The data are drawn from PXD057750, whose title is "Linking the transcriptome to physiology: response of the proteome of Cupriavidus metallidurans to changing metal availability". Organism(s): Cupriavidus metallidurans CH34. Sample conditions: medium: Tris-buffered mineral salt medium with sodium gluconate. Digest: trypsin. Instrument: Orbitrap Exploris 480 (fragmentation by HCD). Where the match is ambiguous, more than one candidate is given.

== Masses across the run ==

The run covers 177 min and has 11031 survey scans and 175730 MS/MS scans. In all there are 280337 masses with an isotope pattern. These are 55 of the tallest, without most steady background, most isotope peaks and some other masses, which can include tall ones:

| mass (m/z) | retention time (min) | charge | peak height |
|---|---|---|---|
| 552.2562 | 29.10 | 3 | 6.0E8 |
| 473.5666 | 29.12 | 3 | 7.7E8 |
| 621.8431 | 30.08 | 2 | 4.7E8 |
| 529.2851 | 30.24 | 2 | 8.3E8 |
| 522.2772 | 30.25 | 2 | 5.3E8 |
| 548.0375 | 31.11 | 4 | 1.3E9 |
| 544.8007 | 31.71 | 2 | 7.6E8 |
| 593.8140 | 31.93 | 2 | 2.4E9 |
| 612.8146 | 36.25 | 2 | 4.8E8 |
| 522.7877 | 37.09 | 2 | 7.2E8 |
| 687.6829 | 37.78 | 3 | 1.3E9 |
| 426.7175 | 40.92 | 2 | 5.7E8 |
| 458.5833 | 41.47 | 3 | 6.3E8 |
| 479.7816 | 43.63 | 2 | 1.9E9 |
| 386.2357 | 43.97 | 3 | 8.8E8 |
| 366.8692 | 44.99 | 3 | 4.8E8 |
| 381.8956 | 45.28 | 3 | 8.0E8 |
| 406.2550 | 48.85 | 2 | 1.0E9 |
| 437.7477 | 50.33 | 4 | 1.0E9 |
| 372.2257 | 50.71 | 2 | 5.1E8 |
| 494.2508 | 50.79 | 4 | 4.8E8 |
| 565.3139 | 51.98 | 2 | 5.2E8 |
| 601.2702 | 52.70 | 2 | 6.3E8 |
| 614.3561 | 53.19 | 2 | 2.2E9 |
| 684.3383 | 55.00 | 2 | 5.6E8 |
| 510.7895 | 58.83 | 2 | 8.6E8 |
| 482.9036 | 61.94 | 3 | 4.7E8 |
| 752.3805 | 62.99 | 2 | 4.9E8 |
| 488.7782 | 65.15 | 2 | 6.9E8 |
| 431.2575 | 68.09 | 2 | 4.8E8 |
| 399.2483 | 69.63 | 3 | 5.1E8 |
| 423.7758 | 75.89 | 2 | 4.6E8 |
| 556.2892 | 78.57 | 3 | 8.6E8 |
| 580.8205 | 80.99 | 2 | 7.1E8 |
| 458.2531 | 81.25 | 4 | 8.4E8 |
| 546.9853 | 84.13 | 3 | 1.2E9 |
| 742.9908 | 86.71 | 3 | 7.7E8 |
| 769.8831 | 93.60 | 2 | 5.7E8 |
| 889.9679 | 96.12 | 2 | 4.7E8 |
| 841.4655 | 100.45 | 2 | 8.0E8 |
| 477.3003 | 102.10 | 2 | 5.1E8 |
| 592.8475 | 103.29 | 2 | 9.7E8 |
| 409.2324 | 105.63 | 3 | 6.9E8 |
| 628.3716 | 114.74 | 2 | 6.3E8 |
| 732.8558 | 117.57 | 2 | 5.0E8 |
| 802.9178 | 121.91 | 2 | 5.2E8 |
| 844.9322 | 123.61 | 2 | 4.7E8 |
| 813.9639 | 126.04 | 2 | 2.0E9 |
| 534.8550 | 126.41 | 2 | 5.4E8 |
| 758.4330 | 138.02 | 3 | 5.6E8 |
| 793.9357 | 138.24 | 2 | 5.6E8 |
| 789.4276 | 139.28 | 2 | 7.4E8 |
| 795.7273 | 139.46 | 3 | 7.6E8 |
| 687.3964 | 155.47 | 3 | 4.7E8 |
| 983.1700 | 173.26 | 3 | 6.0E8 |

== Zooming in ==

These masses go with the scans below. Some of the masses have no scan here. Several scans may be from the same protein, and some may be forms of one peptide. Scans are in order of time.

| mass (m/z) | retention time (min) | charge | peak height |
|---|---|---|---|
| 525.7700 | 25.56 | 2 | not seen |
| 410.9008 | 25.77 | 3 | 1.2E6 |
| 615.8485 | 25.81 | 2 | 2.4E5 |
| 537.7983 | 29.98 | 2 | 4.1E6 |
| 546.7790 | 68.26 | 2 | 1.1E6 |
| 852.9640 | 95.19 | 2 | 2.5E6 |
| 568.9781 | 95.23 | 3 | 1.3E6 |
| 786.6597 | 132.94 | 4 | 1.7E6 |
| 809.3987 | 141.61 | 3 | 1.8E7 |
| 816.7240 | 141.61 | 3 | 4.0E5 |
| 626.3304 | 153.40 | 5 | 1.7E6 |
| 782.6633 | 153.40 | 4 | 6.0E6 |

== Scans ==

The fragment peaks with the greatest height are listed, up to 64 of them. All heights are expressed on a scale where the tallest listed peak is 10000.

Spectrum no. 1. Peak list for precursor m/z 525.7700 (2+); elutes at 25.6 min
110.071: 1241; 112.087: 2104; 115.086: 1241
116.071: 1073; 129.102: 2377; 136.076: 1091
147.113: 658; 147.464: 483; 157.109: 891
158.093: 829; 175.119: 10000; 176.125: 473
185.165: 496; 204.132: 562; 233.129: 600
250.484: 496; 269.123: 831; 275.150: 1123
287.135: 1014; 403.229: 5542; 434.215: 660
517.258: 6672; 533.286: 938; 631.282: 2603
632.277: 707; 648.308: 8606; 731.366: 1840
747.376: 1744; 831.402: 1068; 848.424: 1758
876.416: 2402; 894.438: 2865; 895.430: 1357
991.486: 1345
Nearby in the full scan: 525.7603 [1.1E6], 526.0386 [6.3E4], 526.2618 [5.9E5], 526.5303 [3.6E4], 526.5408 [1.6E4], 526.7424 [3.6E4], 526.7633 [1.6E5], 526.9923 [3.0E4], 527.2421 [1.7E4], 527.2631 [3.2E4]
What each peak is:
112.087  immonium R-NH3
136.076  immonium Y
157.109  y1-H2O
158.093  y1-NH3
175.119  y1
287.135  y2-NH3
403.229  y3
434.215  b3
517.258  p-NH3^2+
533.286  b4
631.282  b5-NH3
648.308  b5
731.366  y6
747.376  b6
848.424  a7
876.416  b7
894.438  y7
Putative peptide: RYNVDVER
How sure: 99%

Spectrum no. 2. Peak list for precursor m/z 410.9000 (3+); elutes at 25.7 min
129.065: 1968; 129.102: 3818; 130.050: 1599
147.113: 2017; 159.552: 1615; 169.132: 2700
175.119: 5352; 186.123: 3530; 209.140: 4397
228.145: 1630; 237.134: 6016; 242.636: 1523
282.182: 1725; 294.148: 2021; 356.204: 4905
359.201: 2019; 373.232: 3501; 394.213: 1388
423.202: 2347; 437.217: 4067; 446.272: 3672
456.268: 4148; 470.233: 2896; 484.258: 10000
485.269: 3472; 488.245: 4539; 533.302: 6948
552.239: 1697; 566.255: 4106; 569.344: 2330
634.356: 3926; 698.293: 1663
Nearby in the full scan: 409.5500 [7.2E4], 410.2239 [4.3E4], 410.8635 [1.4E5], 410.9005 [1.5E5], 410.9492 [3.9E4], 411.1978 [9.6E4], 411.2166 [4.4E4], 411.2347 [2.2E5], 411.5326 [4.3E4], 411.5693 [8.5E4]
What each peak is:
175.119  y1
228.145  b2
242.636  b4^2+
356.204  b3
446.272  y4
456.268  a4
484.258  b4
533.302  y5
634.356  y6
Putative peptide: RAQQLTSSAIR
How sure: 99%

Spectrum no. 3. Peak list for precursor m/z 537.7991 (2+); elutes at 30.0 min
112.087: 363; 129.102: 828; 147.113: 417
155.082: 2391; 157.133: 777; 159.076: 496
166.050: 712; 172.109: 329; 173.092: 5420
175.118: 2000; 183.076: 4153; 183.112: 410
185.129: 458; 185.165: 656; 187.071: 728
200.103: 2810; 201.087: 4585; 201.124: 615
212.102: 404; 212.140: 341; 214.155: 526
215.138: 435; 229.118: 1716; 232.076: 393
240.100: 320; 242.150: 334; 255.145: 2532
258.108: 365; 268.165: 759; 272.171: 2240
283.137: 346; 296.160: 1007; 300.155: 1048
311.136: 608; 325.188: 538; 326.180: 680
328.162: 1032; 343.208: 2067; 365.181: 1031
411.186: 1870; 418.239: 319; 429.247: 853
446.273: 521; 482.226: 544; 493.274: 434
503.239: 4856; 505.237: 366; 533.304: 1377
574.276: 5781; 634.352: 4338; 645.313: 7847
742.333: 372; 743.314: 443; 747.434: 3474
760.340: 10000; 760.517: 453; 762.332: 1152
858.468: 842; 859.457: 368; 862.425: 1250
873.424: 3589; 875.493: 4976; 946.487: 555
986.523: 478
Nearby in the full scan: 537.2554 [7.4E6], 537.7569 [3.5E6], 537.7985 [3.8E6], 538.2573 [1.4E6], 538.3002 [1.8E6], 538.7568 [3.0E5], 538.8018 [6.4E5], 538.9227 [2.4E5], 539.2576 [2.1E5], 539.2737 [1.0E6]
Compared with scan 2, the neutral mass is about 156.09 Da lighter. The peaks in common include scan 2's y1, y4, y5 and y6. Shifted by that mass: scan 2's b3 to 200.103 (b2 here), b4 to 328.162 (b3 here).
What each peak is:
112.087  immonium R-NH3
172.109  a2
175.118  y1
183.076  b2-NH3
200.103  b2
311.136  b3-NH3
328.162  b3
429.247  y4-NH3
446.273  y4
493.274  y9-H2O^2+
533.304  y5
634.352  y6
747.434  y7
858.468  y8-NH3
875.493  y8
986.523  y9-NH3
Putative peptide: AQQLTSSAIR
How sure: 99%
Likely interfering peptide: EALDAAC(cam)APR/2 at m/z 537.26, with b2 201.087, y2 272.171, y3 343.208, y4 503.239, y5 574.276, y6 645.313, y7 760.340, y8 873.424

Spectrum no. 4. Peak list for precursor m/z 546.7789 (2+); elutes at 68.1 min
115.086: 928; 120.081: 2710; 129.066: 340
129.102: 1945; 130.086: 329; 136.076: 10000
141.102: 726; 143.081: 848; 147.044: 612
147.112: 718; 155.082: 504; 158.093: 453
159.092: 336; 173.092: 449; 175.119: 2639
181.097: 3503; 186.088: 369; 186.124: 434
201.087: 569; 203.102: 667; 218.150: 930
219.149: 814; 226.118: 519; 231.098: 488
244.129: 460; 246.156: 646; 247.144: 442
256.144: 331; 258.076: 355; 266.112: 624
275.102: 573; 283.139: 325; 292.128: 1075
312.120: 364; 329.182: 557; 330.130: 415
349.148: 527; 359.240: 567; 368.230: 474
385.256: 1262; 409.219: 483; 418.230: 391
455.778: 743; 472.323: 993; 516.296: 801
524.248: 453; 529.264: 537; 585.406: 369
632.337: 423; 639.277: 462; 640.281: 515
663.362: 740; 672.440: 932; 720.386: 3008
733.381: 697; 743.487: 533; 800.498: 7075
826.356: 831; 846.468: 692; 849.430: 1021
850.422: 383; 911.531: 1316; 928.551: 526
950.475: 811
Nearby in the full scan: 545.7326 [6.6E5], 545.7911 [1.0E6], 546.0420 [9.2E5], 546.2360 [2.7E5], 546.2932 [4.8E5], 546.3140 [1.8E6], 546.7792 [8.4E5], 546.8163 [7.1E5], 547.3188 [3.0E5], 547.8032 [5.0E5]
What each peak is:
115.086  a2
120.081  immonium F
143.081  b2
158.093  y1-NH3
175.119  y1
226.118  b3-H2O
244.129  b3
368.230  y3-NH3
385.256  y3
516.296  y4
663.362  y5
720.386  y6
849.430  y7
950.475  y8
Putative peptide: AATEGFMPLR
How sure: 99%

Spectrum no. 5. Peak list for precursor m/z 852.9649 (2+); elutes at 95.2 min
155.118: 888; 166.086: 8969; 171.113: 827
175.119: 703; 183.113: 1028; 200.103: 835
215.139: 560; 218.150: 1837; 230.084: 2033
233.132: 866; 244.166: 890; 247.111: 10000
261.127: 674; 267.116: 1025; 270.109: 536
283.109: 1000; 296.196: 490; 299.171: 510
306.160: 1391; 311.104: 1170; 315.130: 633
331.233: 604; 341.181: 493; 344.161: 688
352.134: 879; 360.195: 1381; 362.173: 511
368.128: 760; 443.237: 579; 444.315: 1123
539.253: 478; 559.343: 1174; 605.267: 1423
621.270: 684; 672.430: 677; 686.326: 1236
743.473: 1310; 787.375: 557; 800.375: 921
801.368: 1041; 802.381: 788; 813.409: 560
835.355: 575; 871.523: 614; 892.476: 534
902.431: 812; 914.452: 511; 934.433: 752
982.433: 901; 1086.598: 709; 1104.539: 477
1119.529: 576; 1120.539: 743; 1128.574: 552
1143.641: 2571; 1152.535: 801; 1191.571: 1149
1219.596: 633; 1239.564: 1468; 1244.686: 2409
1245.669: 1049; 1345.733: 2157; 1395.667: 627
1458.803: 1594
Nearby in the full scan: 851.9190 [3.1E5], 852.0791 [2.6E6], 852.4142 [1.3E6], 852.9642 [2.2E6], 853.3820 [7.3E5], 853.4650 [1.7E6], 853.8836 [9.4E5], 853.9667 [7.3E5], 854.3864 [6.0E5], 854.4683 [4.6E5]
What each peak is:
183.113  b2-CH4SO
218.150  y2
247.111  b2
296.196  b3-CH4SO
331.233  y3
344.161  int M(ox)IT-H2O
360.195  b3
362.173  int M(ox)IT
443.237  b4-H2O
444.315  y4
559.343  y5
672.430  y6
743.473  y7
871.523  y8
1128.574  b11-H2O
1143.641  y11
1244.686  y12
1345.733  y13
1458.803  y14
Putative peptide: VM(ox)ITTGSQQALDLIAK
How sure: 99%
Likely interfering peptide: M(ox)YGVSGLFTEPSDMR/2 at m/z 853.38, with y1 175.119, y2 306.160, b2 311.104, b3 368.128, y5 605.267, y7 835.355, y8 982.433, y10 1152.535, y11 1239.564

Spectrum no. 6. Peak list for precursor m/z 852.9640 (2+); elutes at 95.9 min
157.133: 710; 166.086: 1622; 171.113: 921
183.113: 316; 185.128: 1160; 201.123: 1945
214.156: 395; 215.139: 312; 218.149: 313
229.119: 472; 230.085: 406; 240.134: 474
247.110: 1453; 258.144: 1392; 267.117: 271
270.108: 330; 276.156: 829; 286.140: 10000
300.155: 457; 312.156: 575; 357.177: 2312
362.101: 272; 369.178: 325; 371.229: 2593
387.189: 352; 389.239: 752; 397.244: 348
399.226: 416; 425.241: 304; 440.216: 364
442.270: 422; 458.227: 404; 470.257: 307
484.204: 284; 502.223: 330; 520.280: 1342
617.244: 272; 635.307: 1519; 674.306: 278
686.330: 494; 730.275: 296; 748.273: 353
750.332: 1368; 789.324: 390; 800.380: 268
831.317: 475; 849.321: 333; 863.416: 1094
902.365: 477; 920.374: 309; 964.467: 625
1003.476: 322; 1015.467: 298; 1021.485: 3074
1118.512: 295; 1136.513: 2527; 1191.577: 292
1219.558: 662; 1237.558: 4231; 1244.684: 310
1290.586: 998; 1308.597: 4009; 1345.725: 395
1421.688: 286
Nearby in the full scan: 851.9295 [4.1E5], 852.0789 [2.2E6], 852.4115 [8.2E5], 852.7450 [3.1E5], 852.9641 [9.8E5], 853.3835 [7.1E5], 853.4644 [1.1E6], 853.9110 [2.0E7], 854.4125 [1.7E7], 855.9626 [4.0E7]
Same precursor as scan 5. Recurring here: scan 5's b2, y2, y12 and y13.
What each peak is:
183.113  b2-CH4SO
201.123  y2-NH3
218.149  y2
247.110  b2
397.244  b4-CH4SO
1244.684  y12
1345.725  y13
Putative peptide: VM(ox)ITTGSQQALDLIAK
How sure: 90%
Likely interfering peptide: LGDIATDGTLDDMIEK/2 at m/z 853.91, with b2 171.113, y2 276.156, b3 286.140, y3 389.239, b4 399.226, y4 520.280, y5 635.307, y6 750.332, y7 863.416, y8 964.467, y9 1021.485, y10 1136.513, y11 1237.558, y12 1308.597, y13 1421.688

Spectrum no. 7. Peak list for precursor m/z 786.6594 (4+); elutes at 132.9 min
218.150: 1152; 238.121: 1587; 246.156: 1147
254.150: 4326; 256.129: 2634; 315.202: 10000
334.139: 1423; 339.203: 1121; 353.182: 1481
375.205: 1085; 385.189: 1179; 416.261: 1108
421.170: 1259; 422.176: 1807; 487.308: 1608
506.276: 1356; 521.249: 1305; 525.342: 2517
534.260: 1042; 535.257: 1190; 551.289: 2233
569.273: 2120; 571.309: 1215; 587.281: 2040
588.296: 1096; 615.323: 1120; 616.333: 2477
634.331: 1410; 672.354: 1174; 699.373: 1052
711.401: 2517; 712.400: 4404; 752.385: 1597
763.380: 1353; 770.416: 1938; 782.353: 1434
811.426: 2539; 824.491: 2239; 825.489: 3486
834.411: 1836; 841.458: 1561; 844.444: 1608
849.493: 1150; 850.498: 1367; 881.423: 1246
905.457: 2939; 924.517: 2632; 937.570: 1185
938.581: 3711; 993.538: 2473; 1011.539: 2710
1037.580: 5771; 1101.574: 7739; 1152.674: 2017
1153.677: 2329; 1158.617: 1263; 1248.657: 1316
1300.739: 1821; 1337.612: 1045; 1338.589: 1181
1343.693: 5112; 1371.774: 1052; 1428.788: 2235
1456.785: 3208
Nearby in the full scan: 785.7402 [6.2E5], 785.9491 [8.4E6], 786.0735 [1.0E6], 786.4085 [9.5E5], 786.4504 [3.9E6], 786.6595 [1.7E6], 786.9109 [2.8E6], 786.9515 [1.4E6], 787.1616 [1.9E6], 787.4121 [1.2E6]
What each peak is:
238.121  int SPA-H2O
246.156  y2
256.129  int SPA
339.203  int PVAA
353.182  int PSPA
416.261  y4
506.276  b9^2+
551.289  y11^2+
571.309  b10-NH3^2+
587.281  int PSPASF
615.323  b11^2+
616.333  y6
672.354  b13^2+
699.373  y7-CH4SO
752.385  y15^2+
763.380  y7
770.416  y8-CH4SO
811.426  b7
834.411  y8
841.458  y9-CH4SO
844.444  y17^2+
905.457  y9
924.517  b8
993.538  b9-H2O
1011.539  b9
1037.580  y11-CH4SO
1101.574  y11
1158.617  b10
1248.657  y12
1343.693  b13
1428.788  a14
1456.785  b14
Putative peptide: VTERPEVISFAGGLPSPASFPVAAM(ox)EAAVAR
How sure: 99%
Likely interfering peptide: LSAFDVILGEPIPAK/2 at m/z 785.45, with y2 218.150, y3 315.202, y5 525.342, y7 711.401, y8 824.491, y9 937.570

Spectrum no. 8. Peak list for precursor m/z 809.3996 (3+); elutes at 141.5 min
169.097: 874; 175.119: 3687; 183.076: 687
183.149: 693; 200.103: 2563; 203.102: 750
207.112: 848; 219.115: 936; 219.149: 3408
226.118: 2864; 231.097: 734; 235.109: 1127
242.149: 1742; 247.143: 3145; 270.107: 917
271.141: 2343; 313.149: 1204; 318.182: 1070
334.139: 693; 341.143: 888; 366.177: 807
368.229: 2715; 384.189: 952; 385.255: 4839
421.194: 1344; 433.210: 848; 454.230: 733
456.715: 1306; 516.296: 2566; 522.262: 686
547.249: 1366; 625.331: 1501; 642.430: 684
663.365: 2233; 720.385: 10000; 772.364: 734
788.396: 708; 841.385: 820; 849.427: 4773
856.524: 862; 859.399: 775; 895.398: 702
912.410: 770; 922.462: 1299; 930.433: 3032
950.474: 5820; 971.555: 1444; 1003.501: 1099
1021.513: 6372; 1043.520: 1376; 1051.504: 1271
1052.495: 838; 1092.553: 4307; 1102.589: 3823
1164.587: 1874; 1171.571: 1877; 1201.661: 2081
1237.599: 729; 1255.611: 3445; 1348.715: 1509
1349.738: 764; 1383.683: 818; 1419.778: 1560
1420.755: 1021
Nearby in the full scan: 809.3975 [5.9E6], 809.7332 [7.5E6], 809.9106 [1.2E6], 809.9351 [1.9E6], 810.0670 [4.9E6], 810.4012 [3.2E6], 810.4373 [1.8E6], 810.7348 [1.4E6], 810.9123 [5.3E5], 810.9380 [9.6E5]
Against scan 4, this peptide measures about 1333.63 Da heavier. The peaks in common include scan 4's y1, y3, y4, y5, y6, y7 and y8.
What each peak is:
175.119  y1
203.102  int TE-CO
207.112  int YA-CO
219.115  int FA
219.149  a2
226.118  int PQ
231.097  int TE
235.109  int YA
242.149  int LQ
247.143  b2
313.149  int PQS
318.182  b3
334.139  int FAD
368.229  y3-NH3
384.189  int PQSA
385.255  y3
433.210  b4
516.296  y4
547.249  b5
625.331  int PQSALQ
663.365  y5
720.385  y6
772.364  b7
841.385  b8-H2O
849.427  y7
859.399  b8
912.410  b9-H2O
930.433  b9
950.474  y8
1003.501  y9-H2O
1021.513  y9
1043.520  b10
1092.553  y10
1171.571  b11
1237.599  y11-H2O
1255.611  y11
1383.683  y12
Putative peptide: VFADNPQSALQYAATEGFMPLR
How sure: 99%
Likely interfering peptide: AQAFVMDDVLLAGLR/2 at m/z 809.94, with b2 200.103, b3 271.141, y6 642.430, y8 856.524, y9 971.555, y10 1102.589, y11 1201.661

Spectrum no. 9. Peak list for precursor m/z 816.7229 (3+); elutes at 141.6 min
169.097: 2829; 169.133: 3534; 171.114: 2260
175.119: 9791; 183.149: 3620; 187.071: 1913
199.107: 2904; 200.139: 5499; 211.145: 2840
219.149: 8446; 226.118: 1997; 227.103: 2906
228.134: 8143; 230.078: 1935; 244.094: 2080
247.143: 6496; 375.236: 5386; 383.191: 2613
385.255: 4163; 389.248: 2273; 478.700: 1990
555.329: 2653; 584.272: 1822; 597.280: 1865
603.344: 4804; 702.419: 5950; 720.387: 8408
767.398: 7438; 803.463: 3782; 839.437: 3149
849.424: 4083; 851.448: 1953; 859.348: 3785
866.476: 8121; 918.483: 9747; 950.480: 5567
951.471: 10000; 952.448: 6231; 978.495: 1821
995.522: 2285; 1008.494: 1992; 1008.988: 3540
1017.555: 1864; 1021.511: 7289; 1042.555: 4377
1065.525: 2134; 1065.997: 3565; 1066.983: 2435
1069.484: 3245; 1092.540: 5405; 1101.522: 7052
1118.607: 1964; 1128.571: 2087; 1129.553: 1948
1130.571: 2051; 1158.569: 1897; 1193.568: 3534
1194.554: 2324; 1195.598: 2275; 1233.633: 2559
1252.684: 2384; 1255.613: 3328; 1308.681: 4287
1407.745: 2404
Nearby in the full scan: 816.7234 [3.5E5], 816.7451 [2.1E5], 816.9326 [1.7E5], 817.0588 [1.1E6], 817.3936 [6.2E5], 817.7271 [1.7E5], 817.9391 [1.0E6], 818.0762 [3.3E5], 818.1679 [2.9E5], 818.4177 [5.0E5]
What each peak is: no ion series assigned
Putative peptide: no reliable match

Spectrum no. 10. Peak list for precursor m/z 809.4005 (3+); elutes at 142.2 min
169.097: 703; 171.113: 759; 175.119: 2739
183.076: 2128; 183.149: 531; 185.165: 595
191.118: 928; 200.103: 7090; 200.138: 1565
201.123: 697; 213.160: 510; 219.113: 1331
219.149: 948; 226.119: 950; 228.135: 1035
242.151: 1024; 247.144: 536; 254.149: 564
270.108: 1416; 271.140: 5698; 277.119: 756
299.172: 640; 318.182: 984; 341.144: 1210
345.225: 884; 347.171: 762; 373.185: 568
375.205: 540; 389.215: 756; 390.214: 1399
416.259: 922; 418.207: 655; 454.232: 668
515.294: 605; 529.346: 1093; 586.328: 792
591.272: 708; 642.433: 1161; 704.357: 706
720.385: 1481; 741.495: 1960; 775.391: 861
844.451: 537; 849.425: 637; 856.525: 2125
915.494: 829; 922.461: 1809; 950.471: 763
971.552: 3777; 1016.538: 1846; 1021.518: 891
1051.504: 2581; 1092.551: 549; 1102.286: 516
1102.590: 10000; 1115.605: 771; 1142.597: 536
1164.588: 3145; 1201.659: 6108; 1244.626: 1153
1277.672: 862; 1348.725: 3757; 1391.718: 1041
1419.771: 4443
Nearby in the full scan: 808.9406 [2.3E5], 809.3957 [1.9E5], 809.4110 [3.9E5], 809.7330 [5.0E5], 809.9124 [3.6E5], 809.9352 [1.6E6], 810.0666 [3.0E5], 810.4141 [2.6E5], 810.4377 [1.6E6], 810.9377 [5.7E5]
The same precursor as scan 8. Shared peaks include scan 8's b2, b3, y1, y6, y7, y8, y9 and y10.
What each peak is:
175.119  y1
219.149  a2
247.144  b2
318.182  b3
720.385  y6
775.391  y14-H2O^2+
849.425  y7
950.471  y8
1021.518  y9
1092.551  y10
Putative peptide: VFADNPQSALQYAATEGFMPLR
How sure: 90%
Likely interfering peptide: AQAFVMDDVLLAGLR/2 at m/z 809.94, with b2 200.103, b3 271.140, y3 345.225, y4 416.259, b4 418.207, y5 529.346, y6 642.433, y7 741.495, y8 856.525, y9 971.552, y10 1102.590, y11 1201.659, y12 1348.725, y13 1419.771

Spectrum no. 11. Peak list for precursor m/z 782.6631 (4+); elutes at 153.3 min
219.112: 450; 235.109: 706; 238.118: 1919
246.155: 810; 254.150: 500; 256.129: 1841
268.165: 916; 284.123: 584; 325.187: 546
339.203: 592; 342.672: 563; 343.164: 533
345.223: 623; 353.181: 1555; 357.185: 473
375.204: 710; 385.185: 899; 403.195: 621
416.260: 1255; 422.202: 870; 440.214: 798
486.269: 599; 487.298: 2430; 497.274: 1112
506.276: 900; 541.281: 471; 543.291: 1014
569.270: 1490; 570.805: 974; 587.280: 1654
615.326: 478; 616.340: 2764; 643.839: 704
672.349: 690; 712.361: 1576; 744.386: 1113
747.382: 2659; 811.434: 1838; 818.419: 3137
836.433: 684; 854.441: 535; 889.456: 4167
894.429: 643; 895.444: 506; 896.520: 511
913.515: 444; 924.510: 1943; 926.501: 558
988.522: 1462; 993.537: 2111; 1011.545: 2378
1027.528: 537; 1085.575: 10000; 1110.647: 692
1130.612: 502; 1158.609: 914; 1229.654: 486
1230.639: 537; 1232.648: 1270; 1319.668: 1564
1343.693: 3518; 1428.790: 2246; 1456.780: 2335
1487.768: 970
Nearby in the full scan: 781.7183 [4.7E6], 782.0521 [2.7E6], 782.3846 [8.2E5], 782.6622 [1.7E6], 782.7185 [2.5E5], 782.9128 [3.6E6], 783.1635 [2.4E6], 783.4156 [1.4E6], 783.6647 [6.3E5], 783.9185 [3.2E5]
Against scan 7, this peptide measures about 15.99 Da lighter. Shared peaks include scan 7's b10, b11^2+, b13, b13^2+, b14, y2, y4 and y6. Shifted by that mass, divided by the ion's charge: scan 7's y7 to 747.382, y8 to 818.419, y9 to 889.456, y11 to 1085.575, y11^2+ to 543.291.
What each peak is:
219.112  int FA
235.109  int SF
238.118  int SPA-H2O
246.155  y2
256.129  int SPA
268.165  int GLP
325.187  int GGLP
339.203  int PVAA
345.223  y3
353.181  int PSPA
403.195  int PASF
416.260  y4
440.214  int PSPAS
486.269  b4
487.298  y5
497.274  b9-H2O^2+
506.276  b9^2+
543.291  y11^2+
570.805  b10-H2O^2+
587.280  int PSPASF
615.326  b11^2+
616.340  y6
643.839  b12^2+
672.349  b13^2+
712.361  b6
744.386  y15^2+
747.382  y7
811.434  b7
818.419  y8
836.433  y17^2+
889.456  y9
896.520  a8
924.510  b8
988.522  y10
993.537  b9-H2O
1011.545  b9
1085.575  y11
1130.612  a10
1158.609  b10
1229.654  b11
1232.648  y12
1319.668  y13
1343.693  b13
1428.790  a14
1456.780  b14
1487.768  y15
Putative peptide: VTERPEVISFAGGLPSPASFPVAAMEAAVAR
How sure: 99%

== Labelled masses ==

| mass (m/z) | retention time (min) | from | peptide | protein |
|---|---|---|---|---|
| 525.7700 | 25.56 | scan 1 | RYNVDVER | Aminotransferase family protein (Q1LKD6) |
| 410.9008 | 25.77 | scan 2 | RAQQLTSSAIR | Aminotransferase family protein (Q1LKD6) |
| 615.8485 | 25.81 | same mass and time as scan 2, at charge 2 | RAQQLTSSAIR | Aminotransferase family protein (Q1LKD6) |
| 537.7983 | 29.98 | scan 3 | AQQLTSSAIR | Aminotransferase family protein (Q1LKD6) |
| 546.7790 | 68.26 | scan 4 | AATEGFMPLR | Aminotransferase family protein (Q1LKD6) |
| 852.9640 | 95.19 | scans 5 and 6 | VM(ox)ITTGSQQALDLIAK | Aminotransferase family protein (Q1LKD6) |
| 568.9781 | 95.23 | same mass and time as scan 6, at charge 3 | VM(ox)ITTGSQQALDLIAK | Aminotransferase family protein (Q1LKD6) |
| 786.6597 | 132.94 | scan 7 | VTERPEVISFAGGLPSPASFPVAAM(ox)EAAVAR | Aminotransferase family protein (Q1LKD6) |
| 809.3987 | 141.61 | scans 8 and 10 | VFADNPQSALQYAATEGFMPLR | Aminotransferase family protein (Q1LKD6) |
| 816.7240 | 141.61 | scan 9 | unlabelled | - |
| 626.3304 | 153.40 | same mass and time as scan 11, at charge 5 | VTERPEVISFAGGLPSPASFPVAAMEAAVAR | Aminotransferase family protein (Q1LKD6) |
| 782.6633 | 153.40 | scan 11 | VTERPEVISFAGGLPSPASFPVAAMEAAVAR | Aminotransferase family protein (Q1LKD6) |

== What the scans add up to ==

- Scans 1, 2, 3, 4, 5, 6, 7, 8, 10 and 11: 7 peptides of Aminotransferase family protein (Rmet_2513, Q1LKD6). These scans cover residues 17-27, 32-84 and 90-113 of its 404 residues.